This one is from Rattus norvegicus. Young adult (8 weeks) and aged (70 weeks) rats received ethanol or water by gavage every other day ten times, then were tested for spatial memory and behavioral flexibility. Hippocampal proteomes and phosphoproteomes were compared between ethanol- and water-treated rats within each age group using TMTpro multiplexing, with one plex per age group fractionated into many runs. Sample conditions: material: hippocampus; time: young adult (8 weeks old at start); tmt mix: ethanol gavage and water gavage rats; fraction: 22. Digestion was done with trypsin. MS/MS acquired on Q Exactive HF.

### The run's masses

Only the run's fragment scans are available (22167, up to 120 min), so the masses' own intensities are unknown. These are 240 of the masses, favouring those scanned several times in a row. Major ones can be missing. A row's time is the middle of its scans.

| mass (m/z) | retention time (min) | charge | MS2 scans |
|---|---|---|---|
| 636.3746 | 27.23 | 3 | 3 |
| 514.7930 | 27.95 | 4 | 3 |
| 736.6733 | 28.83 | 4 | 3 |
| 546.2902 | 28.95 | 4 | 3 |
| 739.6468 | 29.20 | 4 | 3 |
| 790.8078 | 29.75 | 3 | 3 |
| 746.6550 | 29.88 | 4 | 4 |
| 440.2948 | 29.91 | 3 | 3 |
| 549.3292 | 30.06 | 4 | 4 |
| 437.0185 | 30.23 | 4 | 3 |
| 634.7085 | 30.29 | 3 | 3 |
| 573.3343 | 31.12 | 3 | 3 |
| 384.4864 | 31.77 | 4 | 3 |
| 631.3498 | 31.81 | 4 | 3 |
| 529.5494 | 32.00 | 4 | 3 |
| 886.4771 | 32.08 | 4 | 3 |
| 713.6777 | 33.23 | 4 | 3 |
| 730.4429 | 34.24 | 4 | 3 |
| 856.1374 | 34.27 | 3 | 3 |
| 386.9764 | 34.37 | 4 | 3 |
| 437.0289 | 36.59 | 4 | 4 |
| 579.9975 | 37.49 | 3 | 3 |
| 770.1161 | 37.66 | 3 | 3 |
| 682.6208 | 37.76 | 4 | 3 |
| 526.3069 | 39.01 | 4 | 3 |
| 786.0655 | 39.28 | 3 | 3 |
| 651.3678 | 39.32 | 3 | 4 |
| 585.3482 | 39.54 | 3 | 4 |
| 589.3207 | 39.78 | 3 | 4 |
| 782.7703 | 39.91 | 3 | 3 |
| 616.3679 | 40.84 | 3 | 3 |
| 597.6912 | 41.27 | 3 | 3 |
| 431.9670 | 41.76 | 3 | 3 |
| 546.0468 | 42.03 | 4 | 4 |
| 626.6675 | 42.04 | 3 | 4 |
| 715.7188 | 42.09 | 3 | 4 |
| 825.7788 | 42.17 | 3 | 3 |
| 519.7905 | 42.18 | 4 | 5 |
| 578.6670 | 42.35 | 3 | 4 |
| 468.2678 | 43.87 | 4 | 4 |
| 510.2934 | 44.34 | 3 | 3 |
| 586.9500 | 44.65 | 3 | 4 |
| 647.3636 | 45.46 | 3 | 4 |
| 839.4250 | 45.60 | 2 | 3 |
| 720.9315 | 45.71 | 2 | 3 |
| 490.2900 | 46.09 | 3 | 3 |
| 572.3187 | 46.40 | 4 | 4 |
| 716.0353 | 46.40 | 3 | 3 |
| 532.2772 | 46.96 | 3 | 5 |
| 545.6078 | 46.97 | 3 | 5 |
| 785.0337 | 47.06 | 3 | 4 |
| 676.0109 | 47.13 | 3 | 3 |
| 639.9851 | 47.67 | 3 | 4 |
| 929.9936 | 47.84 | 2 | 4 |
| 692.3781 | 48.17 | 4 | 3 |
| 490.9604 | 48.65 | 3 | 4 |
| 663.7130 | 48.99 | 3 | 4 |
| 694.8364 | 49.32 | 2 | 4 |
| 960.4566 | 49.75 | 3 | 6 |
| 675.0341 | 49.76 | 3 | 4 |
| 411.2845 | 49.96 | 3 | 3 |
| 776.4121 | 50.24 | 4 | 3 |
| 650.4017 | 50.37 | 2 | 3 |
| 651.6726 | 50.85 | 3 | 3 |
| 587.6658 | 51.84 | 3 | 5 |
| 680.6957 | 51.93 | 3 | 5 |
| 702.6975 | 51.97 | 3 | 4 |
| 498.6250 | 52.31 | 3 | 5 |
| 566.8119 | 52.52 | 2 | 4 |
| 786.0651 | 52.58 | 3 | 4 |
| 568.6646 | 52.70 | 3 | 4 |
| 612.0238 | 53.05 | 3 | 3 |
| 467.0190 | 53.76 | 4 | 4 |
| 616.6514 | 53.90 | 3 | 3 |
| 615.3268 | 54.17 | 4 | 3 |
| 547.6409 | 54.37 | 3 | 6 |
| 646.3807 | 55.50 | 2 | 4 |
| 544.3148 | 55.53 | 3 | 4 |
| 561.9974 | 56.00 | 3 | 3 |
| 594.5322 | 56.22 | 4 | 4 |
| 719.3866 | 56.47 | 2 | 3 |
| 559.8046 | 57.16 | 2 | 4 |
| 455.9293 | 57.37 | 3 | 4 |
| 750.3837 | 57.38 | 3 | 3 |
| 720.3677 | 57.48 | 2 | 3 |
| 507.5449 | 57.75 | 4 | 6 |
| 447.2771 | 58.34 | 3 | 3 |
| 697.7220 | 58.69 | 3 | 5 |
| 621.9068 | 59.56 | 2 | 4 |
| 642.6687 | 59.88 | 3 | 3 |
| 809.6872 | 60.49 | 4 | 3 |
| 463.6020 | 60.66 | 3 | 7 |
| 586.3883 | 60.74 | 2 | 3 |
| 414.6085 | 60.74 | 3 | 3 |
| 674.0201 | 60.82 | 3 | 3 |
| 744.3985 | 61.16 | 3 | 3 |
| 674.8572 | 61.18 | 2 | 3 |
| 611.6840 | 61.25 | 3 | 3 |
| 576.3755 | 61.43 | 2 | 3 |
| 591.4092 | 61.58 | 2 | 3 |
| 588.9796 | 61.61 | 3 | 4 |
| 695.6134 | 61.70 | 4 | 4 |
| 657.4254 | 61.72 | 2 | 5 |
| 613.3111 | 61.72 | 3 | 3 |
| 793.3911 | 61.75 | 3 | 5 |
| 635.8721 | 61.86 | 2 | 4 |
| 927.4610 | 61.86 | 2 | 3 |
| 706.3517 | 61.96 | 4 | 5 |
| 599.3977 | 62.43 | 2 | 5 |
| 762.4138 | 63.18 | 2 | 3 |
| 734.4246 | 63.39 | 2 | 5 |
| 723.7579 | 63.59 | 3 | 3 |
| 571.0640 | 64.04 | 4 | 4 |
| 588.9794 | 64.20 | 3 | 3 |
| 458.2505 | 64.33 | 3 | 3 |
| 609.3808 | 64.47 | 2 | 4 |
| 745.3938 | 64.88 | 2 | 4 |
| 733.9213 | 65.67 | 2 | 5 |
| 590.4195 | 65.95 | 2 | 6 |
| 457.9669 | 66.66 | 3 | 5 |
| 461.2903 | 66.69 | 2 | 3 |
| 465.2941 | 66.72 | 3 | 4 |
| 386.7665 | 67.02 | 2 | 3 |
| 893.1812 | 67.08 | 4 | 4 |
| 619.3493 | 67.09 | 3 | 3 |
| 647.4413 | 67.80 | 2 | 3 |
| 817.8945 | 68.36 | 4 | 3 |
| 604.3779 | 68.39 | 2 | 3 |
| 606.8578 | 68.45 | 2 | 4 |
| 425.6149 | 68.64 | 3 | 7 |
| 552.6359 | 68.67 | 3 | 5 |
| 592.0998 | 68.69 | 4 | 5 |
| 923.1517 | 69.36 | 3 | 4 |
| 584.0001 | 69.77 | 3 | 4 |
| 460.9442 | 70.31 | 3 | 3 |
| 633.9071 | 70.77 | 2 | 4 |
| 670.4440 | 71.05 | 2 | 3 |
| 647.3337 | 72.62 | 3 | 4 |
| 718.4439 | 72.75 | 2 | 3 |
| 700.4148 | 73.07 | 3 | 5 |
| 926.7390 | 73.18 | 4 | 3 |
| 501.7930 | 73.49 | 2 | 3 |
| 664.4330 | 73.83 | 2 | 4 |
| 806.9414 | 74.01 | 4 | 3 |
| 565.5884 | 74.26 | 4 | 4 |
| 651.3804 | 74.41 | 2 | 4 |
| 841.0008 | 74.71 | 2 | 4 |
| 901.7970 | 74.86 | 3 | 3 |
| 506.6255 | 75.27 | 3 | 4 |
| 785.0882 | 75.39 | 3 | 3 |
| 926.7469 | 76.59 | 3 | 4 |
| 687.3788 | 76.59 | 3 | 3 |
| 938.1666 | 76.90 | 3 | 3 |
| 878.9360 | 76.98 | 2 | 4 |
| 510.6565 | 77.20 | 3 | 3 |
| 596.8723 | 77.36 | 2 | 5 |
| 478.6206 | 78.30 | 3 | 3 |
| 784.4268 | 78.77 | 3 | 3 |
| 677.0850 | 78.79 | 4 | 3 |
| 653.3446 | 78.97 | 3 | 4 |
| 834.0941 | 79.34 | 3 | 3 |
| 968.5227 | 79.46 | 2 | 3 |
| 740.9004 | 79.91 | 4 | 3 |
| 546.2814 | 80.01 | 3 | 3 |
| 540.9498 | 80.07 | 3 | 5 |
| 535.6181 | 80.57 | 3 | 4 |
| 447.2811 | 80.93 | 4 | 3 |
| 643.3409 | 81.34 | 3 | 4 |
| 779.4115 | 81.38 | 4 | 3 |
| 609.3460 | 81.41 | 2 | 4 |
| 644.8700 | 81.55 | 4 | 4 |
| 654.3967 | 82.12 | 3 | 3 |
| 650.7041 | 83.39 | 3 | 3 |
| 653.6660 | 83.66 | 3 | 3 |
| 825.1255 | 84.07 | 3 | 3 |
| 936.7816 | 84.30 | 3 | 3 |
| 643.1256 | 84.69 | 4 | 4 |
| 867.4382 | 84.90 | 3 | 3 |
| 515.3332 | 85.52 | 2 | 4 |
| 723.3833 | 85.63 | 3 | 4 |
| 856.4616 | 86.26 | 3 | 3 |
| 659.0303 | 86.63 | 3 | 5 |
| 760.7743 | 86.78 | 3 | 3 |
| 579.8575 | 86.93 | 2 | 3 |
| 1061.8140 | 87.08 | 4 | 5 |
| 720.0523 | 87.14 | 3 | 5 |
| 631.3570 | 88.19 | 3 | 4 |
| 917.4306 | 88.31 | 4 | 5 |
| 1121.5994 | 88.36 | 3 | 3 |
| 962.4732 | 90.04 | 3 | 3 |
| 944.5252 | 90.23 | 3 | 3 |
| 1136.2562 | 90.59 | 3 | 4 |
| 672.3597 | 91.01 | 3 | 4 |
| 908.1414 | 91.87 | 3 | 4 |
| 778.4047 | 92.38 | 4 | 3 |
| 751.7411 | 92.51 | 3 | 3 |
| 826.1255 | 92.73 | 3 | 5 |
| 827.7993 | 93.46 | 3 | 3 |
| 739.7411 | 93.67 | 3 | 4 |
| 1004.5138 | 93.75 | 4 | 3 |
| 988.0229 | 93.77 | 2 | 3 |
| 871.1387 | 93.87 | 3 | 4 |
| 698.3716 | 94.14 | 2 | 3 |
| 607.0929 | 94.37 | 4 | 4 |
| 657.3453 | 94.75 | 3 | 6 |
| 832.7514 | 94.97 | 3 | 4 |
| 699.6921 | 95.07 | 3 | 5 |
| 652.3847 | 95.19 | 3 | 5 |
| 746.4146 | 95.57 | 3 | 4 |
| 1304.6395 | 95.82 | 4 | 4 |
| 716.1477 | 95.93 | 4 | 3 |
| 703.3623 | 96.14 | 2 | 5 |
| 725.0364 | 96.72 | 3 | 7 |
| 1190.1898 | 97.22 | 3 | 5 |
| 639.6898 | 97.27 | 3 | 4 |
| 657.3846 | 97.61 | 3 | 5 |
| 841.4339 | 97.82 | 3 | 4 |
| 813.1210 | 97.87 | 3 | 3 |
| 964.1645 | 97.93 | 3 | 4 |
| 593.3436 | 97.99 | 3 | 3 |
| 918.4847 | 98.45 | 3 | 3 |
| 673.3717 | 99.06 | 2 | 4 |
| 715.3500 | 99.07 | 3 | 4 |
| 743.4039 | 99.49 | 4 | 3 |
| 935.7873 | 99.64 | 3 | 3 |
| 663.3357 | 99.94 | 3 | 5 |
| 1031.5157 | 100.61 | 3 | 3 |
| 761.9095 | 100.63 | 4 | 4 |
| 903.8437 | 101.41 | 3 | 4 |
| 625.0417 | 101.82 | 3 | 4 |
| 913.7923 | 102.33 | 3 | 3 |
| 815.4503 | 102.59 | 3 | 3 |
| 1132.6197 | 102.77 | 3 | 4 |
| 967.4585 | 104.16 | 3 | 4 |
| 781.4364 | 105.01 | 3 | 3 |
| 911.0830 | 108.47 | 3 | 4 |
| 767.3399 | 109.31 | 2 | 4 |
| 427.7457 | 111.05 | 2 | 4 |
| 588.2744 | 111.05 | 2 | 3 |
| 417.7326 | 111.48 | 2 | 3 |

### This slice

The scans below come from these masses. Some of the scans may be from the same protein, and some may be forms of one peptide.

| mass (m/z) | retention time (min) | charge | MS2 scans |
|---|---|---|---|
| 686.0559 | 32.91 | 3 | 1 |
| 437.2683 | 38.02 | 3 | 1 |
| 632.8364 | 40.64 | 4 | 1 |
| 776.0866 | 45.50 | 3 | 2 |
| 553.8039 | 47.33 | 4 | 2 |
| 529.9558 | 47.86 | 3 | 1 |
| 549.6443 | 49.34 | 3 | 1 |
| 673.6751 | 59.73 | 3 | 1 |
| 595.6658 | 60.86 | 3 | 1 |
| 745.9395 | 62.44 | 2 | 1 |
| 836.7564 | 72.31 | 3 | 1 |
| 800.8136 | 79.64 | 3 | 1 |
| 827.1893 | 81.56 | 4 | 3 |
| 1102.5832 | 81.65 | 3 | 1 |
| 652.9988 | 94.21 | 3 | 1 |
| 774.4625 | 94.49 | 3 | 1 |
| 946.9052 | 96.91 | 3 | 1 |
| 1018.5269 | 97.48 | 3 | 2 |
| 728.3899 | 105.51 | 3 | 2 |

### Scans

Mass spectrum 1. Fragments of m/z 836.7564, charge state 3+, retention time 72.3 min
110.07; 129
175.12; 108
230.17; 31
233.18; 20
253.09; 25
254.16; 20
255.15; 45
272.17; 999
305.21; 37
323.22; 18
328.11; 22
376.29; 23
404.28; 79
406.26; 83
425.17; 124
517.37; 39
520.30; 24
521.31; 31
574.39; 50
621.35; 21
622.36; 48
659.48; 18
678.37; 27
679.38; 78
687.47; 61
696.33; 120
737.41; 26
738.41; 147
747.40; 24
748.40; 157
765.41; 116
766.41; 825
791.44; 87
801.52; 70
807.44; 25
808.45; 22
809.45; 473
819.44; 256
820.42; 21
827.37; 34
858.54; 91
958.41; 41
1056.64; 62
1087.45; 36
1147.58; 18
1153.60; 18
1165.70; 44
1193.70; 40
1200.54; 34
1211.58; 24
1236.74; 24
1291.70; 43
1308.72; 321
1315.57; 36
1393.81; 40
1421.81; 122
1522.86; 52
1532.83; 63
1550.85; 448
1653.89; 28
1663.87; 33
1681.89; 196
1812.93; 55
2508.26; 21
Assignment: (+304.21)-VIGLNGPTHDLEMMPPDDPR
How sure: very high, 99%
Source protein: A-type potassium channel modulatory protein DPP6 (Dpp6, P46101)
Peak labels:
110.07,immonium H
175.12,y1
253.09,int(HD)
254.16,y2-H2O
255.15,y2-NH3
272.17,y2
305.21,tag ion
328.11,int(PDD)
376.29,a1
404.28,b1
425.17,int(PPDD)
517.37,b2
574.39,b3
659.48,a4
687.47,b4
696.33,y6
801.52,b5
827.37,y7
858.54,b6
958.41,y8
1056.64,b8
1087.45,y9
1165.70,a9
1193.70,b9
1200.54,y10
1291.70,b10-NH3
1308.72,b10
1315.57,y11
1393.81,a11
1421.81,b11
1522.86,a12
1532.83,b12-H2O
1550.85,b12
1653.89,a13
1663.87,b13-H2O
1681.89,b13
1812.93,b14
2508.26,precursor

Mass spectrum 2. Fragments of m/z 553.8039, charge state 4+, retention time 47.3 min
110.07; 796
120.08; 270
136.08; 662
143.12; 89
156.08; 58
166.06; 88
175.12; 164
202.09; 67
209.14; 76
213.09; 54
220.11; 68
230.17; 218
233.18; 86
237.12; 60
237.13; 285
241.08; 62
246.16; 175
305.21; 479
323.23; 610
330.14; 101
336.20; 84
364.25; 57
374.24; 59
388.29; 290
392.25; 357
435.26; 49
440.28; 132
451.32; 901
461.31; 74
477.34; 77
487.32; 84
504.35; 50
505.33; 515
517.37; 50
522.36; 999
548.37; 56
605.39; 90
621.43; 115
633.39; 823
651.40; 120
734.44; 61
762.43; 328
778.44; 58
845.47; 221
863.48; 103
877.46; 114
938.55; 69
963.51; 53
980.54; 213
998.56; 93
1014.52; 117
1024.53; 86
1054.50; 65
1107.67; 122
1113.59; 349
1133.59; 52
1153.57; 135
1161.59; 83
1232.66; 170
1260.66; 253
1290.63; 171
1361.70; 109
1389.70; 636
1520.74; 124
Assignment: (+304.21)-VHVTQEDFEMAVAK(+304.21)
How sure: very high, 99%
Source protein: 26S proteasome regulatory subunit 8 (Psmc5, P62198)
Peak labels:
110.07,immonium H
120.08,immonium F
209.14,int(HV-CO)
237.13,int(HV)
305.21,tag ion
435.26,b5++
451.32,y1
504.35,y2-H2O
505.33,y2-NH3
522.36,y2
621.43,y3
998.56,b6
1113.59,b7
1232.66,a8
1260.66,b8
1361.70,a9
1389.70,b9
1520.74,b10

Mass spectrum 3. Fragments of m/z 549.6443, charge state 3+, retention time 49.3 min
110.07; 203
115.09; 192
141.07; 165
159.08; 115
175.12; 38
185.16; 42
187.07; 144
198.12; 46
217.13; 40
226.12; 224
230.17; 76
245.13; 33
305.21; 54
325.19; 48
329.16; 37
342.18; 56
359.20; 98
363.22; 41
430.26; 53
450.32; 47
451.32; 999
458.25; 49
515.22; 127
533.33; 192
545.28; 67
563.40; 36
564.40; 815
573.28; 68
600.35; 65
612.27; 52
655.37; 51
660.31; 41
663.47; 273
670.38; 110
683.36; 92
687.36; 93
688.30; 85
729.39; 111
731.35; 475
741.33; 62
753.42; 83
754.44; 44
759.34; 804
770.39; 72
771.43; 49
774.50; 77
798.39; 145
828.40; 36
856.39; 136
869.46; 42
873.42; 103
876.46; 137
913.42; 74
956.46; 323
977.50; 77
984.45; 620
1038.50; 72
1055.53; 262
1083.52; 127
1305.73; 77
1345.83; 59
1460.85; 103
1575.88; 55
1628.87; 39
Assignment: no confident match

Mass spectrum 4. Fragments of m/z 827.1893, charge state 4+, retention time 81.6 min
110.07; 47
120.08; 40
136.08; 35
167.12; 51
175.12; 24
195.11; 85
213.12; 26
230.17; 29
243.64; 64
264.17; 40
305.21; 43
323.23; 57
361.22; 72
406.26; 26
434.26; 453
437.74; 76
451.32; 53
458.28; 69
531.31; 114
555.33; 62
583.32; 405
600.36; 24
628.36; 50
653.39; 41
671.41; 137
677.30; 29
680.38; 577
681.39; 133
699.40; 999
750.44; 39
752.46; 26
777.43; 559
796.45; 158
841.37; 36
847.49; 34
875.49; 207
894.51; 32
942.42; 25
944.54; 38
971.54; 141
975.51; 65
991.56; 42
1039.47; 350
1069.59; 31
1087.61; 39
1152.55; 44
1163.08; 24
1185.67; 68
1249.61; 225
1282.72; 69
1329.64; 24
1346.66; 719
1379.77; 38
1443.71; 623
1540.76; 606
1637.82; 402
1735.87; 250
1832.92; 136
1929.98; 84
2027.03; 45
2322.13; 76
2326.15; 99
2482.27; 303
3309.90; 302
Assignment: (+304.21)-EPPAPPPPPPPPPPPPPPPLPTYASC(+57.02)SPR
How sure: high, 90%
Source protein: WAS/WASL-interacting protein family member 3 (Wipf3, Q9Z0G8)
Peak labels:
136.08,immonium Y
175.12,y1
305.21,tag ion
406.26,a1
434.26,b1
531.31,b2
583.32,int(PPPPPP)
600.36,a3
628.36,b3
671.41,a4
677.30,y6
681.39,b4-H2O
699.40,b4
796.45,b5
1087.61,b8

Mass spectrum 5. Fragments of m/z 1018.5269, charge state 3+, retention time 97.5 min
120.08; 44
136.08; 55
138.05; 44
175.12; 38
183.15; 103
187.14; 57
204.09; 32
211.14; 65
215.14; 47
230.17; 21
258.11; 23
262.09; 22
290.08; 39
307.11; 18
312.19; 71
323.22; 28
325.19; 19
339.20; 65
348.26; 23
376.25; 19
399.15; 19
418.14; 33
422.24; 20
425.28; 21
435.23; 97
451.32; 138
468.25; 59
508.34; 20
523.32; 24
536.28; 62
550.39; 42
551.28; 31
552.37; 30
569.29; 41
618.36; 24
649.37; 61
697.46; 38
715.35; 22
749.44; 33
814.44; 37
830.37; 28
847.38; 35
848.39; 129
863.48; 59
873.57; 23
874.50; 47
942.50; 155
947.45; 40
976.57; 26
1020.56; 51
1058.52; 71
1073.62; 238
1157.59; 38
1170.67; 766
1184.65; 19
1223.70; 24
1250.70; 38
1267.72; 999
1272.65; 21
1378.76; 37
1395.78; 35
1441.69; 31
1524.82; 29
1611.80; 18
Assignment: TLPIPLQETYDVC(+57.02)EQPPPLNVLTPYR
How sure: high, 85%
Source protein: Actin-binding protein WASF1 (Wasf1, Q5BJU7)
Peak labels:
136.08,immonium Y
175.12,y1
187.14,a2
215.14,b2
312.19,b3
325.19,y5++
425.28,b4
435.23,y3
536.28,y4
649.37,y5
874.50,b8-H2O

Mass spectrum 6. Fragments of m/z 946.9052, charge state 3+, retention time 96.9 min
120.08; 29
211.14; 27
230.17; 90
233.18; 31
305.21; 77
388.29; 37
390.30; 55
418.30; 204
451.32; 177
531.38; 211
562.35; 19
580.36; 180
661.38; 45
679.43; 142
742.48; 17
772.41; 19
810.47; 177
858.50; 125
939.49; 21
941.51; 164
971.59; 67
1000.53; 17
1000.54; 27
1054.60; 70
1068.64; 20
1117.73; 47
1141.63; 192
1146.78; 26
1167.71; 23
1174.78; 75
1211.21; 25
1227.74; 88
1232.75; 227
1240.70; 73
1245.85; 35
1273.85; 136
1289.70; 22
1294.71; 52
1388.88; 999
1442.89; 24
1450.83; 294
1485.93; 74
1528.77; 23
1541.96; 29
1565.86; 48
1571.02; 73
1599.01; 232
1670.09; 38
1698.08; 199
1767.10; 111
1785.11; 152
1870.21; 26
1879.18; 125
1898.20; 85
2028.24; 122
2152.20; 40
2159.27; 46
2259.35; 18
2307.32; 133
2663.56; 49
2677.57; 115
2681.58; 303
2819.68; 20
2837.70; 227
Assignment: (+304.21)-ILPNK(+304.21)VDPLVSLMMVEK(+304.21)
How sure: very high, 99%
Source protein: 26S proteasome regulatory subunit 8 (Psmc5, P62198)
Peak labels:
211.14,int(LP)
305.21,tag ion
390.30,a1
418.30,b1
451.32,y1
531.38,b2
562.35,y2-H2O
580.36,y2
679.43,y3
742.48,b4
810.47,y4
858.50,int(PNK(+304.21)VD)
941.51,y5
1054.60,y6
1141.63,y7
1146.78,a5
1174.78,b5
1211.21,y16++
1240.70,y8
1245.85,a6
1273.85,b6
1388.88,b7
1450.83,y10
1485.93,b8
1565.86,y11
1571.02,a9
1599.01,b9
1670.09,a10
1698.08,b10
1767.10,b11-H2O
1785.11,b11
1870.21,a12
1898.20,b12
2259.35,b15

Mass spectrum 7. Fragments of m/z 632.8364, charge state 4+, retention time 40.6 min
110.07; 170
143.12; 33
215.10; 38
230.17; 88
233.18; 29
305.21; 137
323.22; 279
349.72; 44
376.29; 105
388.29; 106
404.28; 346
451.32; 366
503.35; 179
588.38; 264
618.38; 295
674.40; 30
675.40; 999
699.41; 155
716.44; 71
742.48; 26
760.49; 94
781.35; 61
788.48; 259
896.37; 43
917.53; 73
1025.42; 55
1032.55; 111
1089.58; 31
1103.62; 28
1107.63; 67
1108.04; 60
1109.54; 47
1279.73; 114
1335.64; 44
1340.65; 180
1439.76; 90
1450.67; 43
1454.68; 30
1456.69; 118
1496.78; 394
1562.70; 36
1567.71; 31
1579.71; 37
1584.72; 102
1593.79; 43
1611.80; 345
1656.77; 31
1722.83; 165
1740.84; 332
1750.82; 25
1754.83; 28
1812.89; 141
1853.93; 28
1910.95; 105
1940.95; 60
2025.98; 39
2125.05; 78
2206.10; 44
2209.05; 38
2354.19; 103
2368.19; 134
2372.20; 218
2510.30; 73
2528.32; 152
Assignment: (+304.21)-VVDGMFAVC(+57.02)GVPESK(+304.21)FR with a sodium ion in place of a proton (+21.982 Da) (unlocalised)
How sure: low, 40%
Source protein: histidine--tRNA ligase (Hars2, F1M9C9), if the peptide is right
Peak labels:
305.21,tag ion
376.29,a1
404.28,b1
503.35,b2
618.38,b3
675.40,b4
1340.65,b10
1853.93,y13
1910.95,y14
2025.98,y15
2125.05,y16
2354.19,b16
2528.32,precursor

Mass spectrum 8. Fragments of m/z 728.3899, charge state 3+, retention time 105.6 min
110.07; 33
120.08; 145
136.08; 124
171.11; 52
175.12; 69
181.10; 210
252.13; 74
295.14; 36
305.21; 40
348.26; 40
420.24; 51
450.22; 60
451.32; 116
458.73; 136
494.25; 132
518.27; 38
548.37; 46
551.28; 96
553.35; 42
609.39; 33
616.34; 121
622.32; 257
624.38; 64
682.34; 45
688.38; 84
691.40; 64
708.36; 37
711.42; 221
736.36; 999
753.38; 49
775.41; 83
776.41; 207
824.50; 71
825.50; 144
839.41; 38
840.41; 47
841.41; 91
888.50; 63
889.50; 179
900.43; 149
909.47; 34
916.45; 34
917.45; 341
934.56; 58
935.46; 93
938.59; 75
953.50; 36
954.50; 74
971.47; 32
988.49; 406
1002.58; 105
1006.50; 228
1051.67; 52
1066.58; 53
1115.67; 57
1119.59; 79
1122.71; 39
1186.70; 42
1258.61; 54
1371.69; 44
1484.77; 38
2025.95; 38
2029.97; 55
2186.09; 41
Assignment: (+304.21)-DMANPTALLLSAVM(+15.99)M(+15.99)LR
How sure: high, 90%
Source protein: Isocitrate dehydrogenase [NAD] subunit alpha, mitochondrial (Idh3a, Q99NA5)
Peak labels:
175.12,y1
305.21,tag ion
420.24,b1
518.27,y4-CH4SO
551.28,b2
616.34,y11-H2O++
622.32,b3
688.38,y6-CH4SO
708.36,a4
736.36,b4
775.41,y7-CH4SO
839.41,y7
888.50,y8-CH4SO
916.45,b6-H2O
935.46,y8-NH3

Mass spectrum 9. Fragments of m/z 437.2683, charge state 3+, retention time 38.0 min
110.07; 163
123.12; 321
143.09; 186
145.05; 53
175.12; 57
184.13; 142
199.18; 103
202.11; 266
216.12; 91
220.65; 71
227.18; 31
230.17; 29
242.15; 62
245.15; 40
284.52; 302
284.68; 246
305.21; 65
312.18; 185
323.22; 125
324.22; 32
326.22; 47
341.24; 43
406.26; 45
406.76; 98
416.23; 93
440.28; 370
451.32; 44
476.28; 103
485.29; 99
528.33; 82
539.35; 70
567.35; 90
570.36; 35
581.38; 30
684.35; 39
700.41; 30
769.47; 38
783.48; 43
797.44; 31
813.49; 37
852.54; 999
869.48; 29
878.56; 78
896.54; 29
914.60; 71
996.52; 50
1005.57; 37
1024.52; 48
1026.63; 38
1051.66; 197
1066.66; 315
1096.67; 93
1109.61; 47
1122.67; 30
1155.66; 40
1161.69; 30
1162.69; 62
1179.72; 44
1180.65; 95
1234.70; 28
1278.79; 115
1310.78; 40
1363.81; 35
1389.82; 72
Assignment: unknown

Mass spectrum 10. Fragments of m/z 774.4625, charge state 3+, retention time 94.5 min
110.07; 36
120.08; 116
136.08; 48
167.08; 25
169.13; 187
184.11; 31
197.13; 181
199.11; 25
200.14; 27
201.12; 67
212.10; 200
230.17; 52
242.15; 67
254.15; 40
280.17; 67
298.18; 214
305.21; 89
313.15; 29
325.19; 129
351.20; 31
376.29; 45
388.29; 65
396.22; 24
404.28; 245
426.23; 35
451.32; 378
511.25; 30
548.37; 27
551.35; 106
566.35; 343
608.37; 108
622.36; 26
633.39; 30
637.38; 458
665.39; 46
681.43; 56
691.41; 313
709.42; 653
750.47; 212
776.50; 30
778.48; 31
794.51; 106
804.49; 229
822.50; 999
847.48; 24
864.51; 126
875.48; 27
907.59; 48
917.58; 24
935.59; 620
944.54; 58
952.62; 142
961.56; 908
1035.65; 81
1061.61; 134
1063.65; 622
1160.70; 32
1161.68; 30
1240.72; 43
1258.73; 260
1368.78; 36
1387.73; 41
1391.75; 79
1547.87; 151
Assignment: (+304.21)-VFGTLLQPVTPNLADK(+304.21)
How sure: very high, 99%
Source protein: Methionine--tRNA ligase, mitochondrial (Mars2, D4A9V7)
Peak labels:
120.08,immonium F
169.13,int(PV-CO)
184.11,int(PN-CO)
197.13,int(PV)
199.11,int(TP)
201.12,int(VT)
212.10,int(PN)
242.15,int(LQ)
280.17,int(PVT-H2O)
298.18,int(PVT)
305.21,tag ion
313.15,int(TPN)
325.19,int(QPV)
376.29,a1
396.22,int(PNLA)
404.28,b1
426.23,int(QPVT)
451.32,y1
511.25,int(PNLAD)
551.35,b2
566.35,y2
608.37,b3
622.36,int(PVTPNL)
637.38,y3
681.43,a4
691.41,b4-H2O
709.42,b4
750.47,y4
794.51,a5
804.49,b5-H2O
822.50,b5
847.48,y5-NH3
864.51,y5
907.59,a6
917.58,b6-H2O
935.59,b6
944.54,y6-NH3
961.56,y6
1035.65,a7
1063.65,b7
1160.70,b8
1161.68,y8
1240.72,y9-H2O
1258.73,y9
1368.78,y10-H2O

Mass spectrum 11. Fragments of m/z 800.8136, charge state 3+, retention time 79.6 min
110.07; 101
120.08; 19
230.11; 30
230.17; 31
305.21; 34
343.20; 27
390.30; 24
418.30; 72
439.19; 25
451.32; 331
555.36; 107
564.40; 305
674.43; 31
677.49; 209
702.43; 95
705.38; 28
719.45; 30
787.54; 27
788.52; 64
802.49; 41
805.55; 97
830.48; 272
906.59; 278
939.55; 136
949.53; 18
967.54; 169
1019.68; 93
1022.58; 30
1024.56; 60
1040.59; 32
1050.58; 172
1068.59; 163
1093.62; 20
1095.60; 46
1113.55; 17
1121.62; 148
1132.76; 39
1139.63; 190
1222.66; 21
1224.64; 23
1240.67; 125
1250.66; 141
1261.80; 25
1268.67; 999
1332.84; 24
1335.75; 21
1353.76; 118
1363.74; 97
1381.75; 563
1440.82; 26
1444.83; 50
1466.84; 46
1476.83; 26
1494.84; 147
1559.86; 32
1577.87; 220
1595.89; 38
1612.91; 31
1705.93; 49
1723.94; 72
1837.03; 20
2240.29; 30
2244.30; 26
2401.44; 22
Assignment: (+304.21)-IHFQHTAELITQLIK(+304.21)
How sure: very high, 99%
Source protein: A-type potassium channel modulatory protein DPP6 (Dpp6, P46101)
Peak labels:
110.07,immonium H
120.08,immonium F
230.11,int(TQ)
305.21,tag ion
343.20,int(ITQ)
390.30,a1
418.30,b1
439.19,int(HTAE)
451.32,y1
555.36,b2
564.40,y2
674.43,a3
677.49,y3
702.43,b3
787.54,y4-H2O
788.52,y4-NH3
802.49,a4
805.55,y4
830.48,b4
906.59,y5
939.55,a5
949.53,b5-H2O
967.54,b5
1019.68,y6
1040.59,a6
1050.58,b6-H2O
1068.59,b6
1121.62,b7-H2O
1132.76,y7
1139.63,b7
1240.67,a8
1250.66,b8-H2O
1261.80,y8
1268.67,b8
1332.84,y9
1353.76,a9
1363.74,b9-H2O
1381.75,b9
1466.84,a10
1476.83,b10-H2O
1494.84,b10
1577.87,b11-H2O
1595.89,b11
1705.93,b12-H2O
1723.94,b12
1837.03,b13

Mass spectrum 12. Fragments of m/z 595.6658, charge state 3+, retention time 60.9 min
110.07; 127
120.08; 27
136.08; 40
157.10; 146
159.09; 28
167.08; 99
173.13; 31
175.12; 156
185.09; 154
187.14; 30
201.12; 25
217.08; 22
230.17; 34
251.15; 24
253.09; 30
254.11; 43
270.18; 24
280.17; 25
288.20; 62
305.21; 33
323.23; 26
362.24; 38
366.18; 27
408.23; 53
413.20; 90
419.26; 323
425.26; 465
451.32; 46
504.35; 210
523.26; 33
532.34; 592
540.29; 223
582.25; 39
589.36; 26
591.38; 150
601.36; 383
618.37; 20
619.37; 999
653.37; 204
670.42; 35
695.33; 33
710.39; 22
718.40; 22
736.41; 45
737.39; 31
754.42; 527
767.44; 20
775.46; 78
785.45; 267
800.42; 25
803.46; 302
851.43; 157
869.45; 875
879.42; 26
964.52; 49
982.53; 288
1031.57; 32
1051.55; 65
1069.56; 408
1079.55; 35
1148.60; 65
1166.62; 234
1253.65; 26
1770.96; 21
Assignment: (+304.21)-GGLSPSIDTLDHIR
How sure: very high, 99%
Source protein: Serine/threonine-protein phosphatase 2A catalytic subunit alpha isoform (Ppp2ca, P63331) (or a close relative)
Peak labels:
110.07,immonium H
157.10,int(SP-CO)
167.08,int(SP-H2O)
173.13,int(LS-CO)
175.12,y1
185.09,int(SP)
201.12,int(LS)
217.08,int(DT)
251.15,int(HI)
253.09,int(DH)
288.20,y2
305.21,tag ion
362.24,b1
366.18,int(LDH)
408.23,y3-NH3
413.20,int(PSID)
419.26,b2
425.26,y3
504.35,a3
523.26,y4-NH3
532.34,b3
540.29,y4
591.38,a4
601.36,b4-H2O
619.37,b4
653.37,y5
736.41,y6-H2O
737.39,y6-NH3
754.42,y6
775.46,a6
785.45,b6-H2O
803.46,b6
851.43,y7-H2O
869.45,y7
964.52,y8-H2O
982.53,y8
1031.57,b8
1051.55,y9-H2O
1069.56,y9
1148.60,y10-H2O
1166.62,y10
1253.65,y11

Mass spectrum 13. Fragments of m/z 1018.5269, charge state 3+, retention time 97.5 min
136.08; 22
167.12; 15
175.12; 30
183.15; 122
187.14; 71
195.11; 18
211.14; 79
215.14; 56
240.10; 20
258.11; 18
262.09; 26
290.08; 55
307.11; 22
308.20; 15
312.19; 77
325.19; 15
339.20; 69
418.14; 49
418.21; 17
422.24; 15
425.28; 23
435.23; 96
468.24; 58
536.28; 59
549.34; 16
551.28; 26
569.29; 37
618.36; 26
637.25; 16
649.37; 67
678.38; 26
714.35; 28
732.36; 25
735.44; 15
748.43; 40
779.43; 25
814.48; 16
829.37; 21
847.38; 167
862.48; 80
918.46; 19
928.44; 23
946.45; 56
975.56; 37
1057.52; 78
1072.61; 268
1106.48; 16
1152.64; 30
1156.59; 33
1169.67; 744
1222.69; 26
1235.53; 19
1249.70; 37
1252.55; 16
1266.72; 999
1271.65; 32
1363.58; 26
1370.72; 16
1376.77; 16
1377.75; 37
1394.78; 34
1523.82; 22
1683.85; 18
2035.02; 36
The same precursor as scan 5 and at about the same time. Shared peaks include that scan's b2, b3, b4, y1, y3, y4, y5 and y5++.
Assignment: TLPIPLQETYDVC(+57.02)EQPPPLNVLTPYR
How sure: very high, 99%
Source protein: Actin-binding protein WASF1 (Wasf1, Q5BJU7)
Peak labels:
136.08,immonium Y
167.12,int(PP-CO)
175.12,y1
183.15,int(LP-CO)
187.14,a2
195.11,int(PP)
211.14,int(LP)
215.14,b2
240.10,int(QE-H2O)
258.11,int(QE)
262.09,int(C(+57.02)E-CO)
290.08,int(C(+57.02)E)
308.20,int(PIP)
312.19,b3
325.19,y5++
339.20,int(PLQ)
418.14,int(C(+57.02)EQ)
418.21,y3-NH3
422.24,int(PPLN)
425.28,b4
435.23,y3
468.24,int(PLQE)
536.28,y4
549.34,int(PIPLQ)
569.29,int(PLQET)
618.36,int(PPPLNV)
649.37,y5
678.38,int(PIPLQE)
732.36,int(PLQETY)
748.43,y6
862.48,y7
975.56,y8
1072.61,y9
1152.64,y10-NH3
1169.67,y10
1249.70,y11-NH3
1266.72,y11
1271.65,b11
1370.72,b12
1376.77,y12-H2O
1377.75,y12-NH3
1394.78,y12
1523.82,y13
1683.85,y14

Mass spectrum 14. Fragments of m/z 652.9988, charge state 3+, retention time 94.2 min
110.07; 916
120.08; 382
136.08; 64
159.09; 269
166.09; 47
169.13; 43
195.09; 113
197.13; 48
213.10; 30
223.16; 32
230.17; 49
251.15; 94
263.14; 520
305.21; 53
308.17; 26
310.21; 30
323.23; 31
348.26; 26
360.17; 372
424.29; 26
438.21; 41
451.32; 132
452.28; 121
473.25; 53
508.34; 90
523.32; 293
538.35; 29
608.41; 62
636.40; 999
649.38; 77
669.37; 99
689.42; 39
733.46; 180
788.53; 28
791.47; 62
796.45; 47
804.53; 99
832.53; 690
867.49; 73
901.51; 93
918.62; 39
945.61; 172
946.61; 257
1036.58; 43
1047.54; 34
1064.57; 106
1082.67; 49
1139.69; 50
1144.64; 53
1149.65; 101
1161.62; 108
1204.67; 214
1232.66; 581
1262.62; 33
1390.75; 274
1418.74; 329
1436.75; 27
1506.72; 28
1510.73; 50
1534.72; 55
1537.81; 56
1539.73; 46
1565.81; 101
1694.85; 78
Assignment: (+304.21)-DRVPEYPAWFEPF
How sure: very high, 99%
Source protein: Protein unc-13 homolog A (Unc13a, Q62768)
Peak labels:
120.08,immonium F
136.08,immonium Y
159.09,immonium W
166.09,y1
263.14,y2
305.21,tag ion
901.51,b5
1036.58,a6
1047.54,b6-NH3
1064.57,b6
1161.62,b7
1204.67,a8
1232.66,b8
1390.75,a9
1418.74,b9
1537.81,a10
1565.81,b10
1694.85,b11

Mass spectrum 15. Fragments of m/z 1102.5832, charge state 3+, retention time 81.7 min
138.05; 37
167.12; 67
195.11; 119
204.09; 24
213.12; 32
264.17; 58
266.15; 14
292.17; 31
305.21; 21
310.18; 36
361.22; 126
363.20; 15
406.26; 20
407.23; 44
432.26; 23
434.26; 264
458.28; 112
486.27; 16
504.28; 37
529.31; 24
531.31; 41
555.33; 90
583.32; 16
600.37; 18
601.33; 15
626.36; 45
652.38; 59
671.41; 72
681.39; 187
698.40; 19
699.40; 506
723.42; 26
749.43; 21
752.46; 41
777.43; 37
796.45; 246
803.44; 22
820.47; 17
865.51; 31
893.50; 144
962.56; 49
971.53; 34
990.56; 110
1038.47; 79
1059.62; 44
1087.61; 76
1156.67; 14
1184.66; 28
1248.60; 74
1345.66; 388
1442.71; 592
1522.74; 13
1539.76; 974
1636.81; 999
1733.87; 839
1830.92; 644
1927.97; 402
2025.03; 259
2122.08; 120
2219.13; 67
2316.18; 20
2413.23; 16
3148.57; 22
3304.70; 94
Same neutral mass as scan 4, in a different charge state and at about the same time. Recurring here: that scan's b1, b2, b4, b5 and b8.
Assignment: (+304.21)-EPPAPPPPPPPPPPPPPPPLPTYASC(+57.02)SPR
How sure: very high, 99%
Source protein: WAS/WASL-interacting protein family member 3 (Wipf3, Q9Z0G8)
Peak labels:
167.12,int(PP-CO)
195.11,int(PP)
266.15,int(PPA)
292.17,int(PPP)
305.21,tag ion
363.20,int(PPAP)
406.26,a1
434.26,b1
486.27,int(PPPPP)
531.31,b2
583.32,int(PPPPPP)
600.37,a3
671.41,a4
681.39,b4-H2O
699.40,b4
796.45,b5
865.51,a6
893.50,b6
962.56,a7
990.56,b7
1038.47,y9
1059.62,a8
1087.61,b8
1156.67,a9
1184.66,b9
1248.60,y11
1345.66,y12
1442.71,y13
1522.74,y14-NH3
1539.76,y14
1636.81,y15
1733.87,y16
1830.92,y17
1927.97,y18
2025.03,y19
2122.08,y20
2219.13,y21
2316.18,y22
2413.23,y23

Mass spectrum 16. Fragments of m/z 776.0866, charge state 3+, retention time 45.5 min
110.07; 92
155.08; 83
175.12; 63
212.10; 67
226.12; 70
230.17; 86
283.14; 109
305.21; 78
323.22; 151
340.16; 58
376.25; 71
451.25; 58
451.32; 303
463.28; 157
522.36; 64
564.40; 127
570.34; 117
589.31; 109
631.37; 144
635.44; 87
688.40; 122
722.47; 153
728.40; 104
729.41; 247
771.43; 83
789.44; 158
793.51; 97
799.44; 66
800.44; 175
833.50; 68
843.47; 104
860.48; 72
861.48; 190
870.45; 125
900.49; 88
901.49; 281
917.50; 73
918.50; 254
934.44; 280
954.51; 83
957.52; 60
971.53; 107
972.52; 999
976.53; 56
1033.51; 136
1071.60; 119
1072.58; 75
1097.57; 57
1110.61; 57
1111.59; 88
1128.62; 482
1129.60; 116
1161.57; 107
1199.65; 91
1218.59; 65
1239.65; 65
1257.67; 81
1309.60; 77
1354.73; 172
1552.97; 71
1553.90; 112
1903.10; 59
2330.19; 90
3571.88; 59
Assignment: (+304.21)-ASPAGTAGGPGAGVATAGTGPVAAR
How sure: very high, 99%
Source protein: Transcription initiation factor TFIID subunit 10 (Taf10, A6I7M8)
Peak labels:
175.12,y1
212.10,int(GGP)
226.12,int(PAG)
283.14,int(AGGP)
305.21,tag ion
376.25,b1
463.28,b2
570.34,y6
631.37,b4
688.40,b5
728.40,y8
771.43,b6-H2O
789.44,b6
799.44,y9
860.48,b7
900.49,y10
917.50,b8
971.53,y11

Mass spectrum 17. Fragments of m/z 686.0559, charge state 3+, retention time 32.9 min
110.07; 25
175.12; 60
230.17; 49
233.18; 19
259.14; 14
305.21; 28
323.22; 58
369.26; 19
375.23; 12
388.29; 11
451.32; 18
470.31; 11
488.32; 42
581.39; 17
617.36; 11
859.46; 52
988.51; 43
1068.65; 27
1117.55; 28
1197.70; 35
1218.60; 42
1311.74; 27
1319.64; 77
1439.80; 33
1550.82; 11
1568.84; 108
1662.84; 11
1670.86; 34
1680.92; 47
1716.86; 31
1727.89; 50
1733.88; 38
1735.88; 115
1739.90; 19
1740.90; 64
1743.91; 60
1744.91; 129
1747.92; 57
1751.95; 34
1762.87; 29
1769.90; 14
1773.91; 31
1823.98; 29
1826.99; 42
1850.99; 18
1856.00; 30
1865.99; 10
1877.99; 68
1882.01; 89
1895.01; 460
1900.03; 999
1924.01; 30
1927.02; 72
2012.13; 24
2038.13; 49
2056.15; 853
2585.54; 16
Assignment: (+304.21)-K(+304.21)TTEENQELVTR
How sure: very high, 99%
Source protein: Autophagy-related protein 16-1 (Atg16l1, A0A0G2K9U6)
Peak labels:
175.12,y1
259.14,y2-NH3
305.21,tag ion
369.26,b1++
375.23,y3
470.31,b3++
488.32,y4
617.36,y5
859.46,y7
988.51,y8
1068.65,b4
1117.55,y9
1197.70,b5
1218.60,y10
1311.74,b6
1319.64,y11
1439.80,b7
1550.82,b8-H2O
1568.84,b8
2056.15,precursor

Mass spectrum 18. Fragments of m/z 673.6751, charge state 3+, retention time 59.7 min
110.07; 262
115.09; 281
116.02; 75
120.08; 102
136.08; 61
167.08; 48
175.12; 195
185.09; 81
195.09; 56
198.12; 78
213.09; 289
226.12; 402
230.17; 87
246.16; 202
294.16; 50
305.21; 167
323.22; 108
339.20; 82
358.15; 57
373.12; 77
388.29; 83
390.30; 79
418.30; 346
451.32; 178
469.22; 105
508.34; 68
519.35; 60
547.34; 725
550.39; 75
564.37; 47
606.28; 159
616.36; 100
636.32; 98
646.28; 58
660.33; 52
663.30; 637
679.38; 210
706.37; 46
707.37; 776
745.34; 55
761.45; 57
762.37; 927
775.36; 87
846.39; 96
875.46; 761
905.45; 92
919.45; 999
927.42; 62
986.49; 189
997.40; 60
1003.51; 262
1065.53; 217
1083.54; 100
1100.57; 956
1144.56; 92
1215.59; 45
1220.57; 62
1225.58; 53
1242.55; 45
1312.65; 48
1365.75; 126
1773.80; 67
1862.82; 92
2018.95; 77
Assignment: (+304.21)-LEC(+57.02)PDPQIVGHYMR
How sure: very high, 99%
Source protein: Protein unc-13 homolog A (Unc13a, Q62768)
Peak labels:
110.07,immonium H
136.08,immonium Y
175.12,y1
185.09,int(PD-CO)
195.09,int(GH)
198.12,int(PQ-CO)
213.09,int(PD)
226.12,int(PQ)
294.16,int(VGH)
305.21,tag ion
339.20,int(PQI)
358.15,int(GHY)
373.12,int(C(+57.02)PD)
390.30,a1
418.30,b1
469.22,y3
519.35,a2
547.34,b2
606.28,y4
646.28,y5-NH3
663.30,y5
679.38,a3
707.37,b3
745.34,y6-NH3
762.37,y6
875.46,y7
919.45,b5
986.49,y8-NH3
1003.51,y8
1083.54,y9-NH3
1100.57,y9
1144.56,b7
1215.59,y10
1312.65,y11

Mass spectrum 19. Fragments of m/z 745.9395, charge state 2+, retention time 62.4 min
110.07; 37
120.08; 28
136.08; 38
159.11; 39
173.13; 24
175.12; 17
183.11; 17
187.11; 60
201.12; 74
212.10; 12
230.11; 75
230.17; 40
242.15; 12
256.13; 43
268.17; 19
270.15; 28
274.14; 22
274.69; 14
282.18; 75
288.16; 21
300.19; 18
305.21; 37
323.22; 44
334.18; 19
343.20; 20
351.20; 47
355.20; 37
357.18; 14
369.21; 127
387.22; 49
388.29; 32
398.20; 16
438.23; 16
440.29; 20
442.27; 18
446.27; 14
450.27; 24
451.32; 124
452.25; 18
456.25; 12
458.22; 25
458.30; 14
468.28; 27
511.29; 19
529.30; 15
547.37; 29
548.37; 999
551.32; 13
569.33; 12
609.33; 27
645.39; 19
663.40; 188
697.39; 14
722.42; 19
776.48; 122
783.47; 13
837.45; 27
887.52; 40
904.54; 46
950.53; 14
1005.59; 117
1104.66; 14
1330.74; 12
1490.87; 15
Assignment: LSVSVTQLDPK(+304.21)
How sure: very high, 99%
Source protein: Actin-binding protein WASF1 (Wasf1, Q5BJU7)
Peak labels:
159.11,int(SV-CO)
173.13,a2
183.11,b2-H2O
187.11,int(SV)
201.12,b2
212.10,int(TQ-H2O)
230.11,int(TQ)
242.15,int(QL)
256.13,int(SVS-H2O)
270.15,int(SVT-H2O)
274.14,int(SVS)
282.18,b3-H2O
288.16,int(SVT)
300.19,b3
305.21,tag ion
343.20,int(TQL)
357.18,int(QLD)
369.21,b4-H2O
387.22,b4
451.32,y1
458.22,int(TQLD)
468.28,b5-H2O
548.37,y2
569.33,b6-H2O
645.39,y3-H2O
663.40,y3
697.39,b7-H2O
776.48,y4
887.52,y5-NH3
904.54,y5
1005.59,y6
1104.66,y7
1490.87,precursor

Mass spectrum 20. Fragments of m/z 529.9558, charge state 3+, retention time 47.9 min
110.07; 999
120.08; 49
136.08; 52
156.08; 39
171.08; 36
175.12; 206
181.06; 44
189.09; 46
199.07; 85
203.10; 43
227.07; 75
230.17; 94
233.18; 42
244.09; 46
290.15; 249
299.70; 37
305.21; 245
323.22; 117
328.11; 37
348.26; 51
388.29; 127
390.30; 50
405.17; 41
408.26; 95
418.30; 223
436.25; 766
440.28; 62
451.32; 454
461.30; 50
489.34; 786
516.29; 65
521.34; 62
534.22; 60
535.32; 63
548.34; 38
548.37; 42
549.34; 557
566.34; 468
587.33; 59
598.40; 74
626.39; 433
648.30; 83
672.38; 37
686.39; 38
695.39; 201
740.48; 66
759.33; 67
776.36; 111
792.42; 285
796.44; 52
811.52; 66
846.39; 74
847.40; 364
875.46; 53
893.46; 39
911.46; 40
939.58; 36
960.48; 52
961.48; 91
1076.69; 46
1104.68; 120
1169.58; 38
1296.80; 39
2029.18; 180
Assignment: (+304.21)-MLQDTEDK(+304.21)
How sure: very high, 99%
Source protein: Actin-binding protein WASF1 (Wasf1, Q5BJU7)
Peak labels:
305.21,tag ion
408.26,a1
436.25,b1
451.32,y1
521.34,a2
548.34,y2-H2O
549.34,b2
566.34,y2
695.39,y3
792.42,b4
796.44,y4
875.46,b5-H2O
911.46,y5

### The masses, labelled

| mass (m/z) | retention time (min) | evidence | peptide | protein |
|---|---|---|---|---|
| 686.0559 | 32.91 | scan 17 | (+304.21)-K(+304.21)TTEENQELVTR | Atg16l1 |
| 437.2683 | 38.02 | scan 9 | unknown | - |
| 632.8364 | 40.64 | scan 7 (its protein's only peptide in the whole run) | (+304.21)-VVDGMFAVC(+57.02)GVPESK(+304.21)FR with a sodium ion in place of a proton (+21.982 Da) (unlocalised) (only a guess) | Hars2, if the peptide is right (rests on one peptide) |
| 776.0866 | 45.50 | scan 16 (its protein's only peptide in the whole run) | (+304.21)-ASPAGTAGGPGAGVATAGTGPVAAR | Taf10 (rests on one peptide) |
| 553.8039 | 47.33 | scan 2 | (+304.21)-VHVTQEDFEMAVAK(+304.21) | Psmc5 |
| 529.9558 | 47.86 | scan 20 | (+304.21)-MLQDTEDK(+304.21) | Wasf1 |
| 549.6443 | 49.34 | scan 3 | unknown | - |
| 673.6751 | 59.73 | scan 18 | (+304.21)-LEC(+57.02)PDPQIVGHYMR | Unc13a |
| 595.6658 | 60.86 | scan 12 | (+304.21)-GGLSPSIDTLDHIR | Ppp2ca (or a close relative) |
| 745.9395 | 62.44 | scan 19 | LSVSVTQLDPK(+304.21) | Wasf1 |
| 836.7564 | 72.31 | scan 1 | (+304.21)-VIGLNGPTHDLEMMPPDDPR | Dpp6 |
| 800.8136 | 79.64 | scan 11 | (+304.21)-IHFQHTAELITQLIK(+304.21) | Dpp6 |
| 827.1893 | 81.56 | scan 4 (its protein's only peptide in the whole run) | (+304.21)-EPPAPPPPPPPPPPPPPPPLPTYASC(+57.02)SPR | Wipf3 (rests on one peptide) |
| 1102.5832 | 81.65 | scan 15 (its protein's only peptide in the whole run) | (+304.21)-EPPAPPPPPPPPPPPPPPPLPTYASC(+57.02)SPR | Wipf3 (rests on one peptide) |
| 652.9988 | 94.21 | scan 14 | (+304.21)-DRVPEYPAWFEPF | Unc13a |
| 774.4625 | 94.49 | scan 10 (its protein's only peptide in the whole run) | (+304.21)-VFGTLLQPVTPNLADK(+304.21) | Mars2 (rests on one peptide) |
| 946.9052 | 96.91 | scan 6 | (+304.21)-ILPNK(+304.21)VDPLVSLMMVEK(+304.21) | Psmc5 |
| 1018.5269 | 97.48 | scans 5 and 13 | TLPIPLQETYDVC(+57.02)EQPPPLNVLTPYR | Wasf1 |
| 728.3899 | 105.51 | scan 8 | (+304.21)-DMANPTALLLSAVM(+15.99)M(+15.99)LR | Idh3a |

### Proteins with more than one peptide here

- Scans 1 and 11: 2 peptides of A-type potassium channel modulatory protein DPP6 (Dpp6, P46101). These scans cover residues 352-371 and 789-803 of its 859 residues.
- Scans 2 and 6: 2 peptides of 26S proteasome regulatory subunit 8 (Psmc5, P62198). These scans cover residues 126-142 and 376-389 of its 406 residues.
- Scans 5, 13, 19 and 20: 3 peptides of Actin-binding protein WASF1 (Wasf1, Q5BJU7). These scans cover residues 76-86, 116-141 and 165-172 of its 559 residues.
- Scans 14 and 18: 2 peptides of Protein unc-13 homolog A (Unc13a, Q62768). These scans cover residues 1149-1161 and 1219-1232 of its 1735 residues.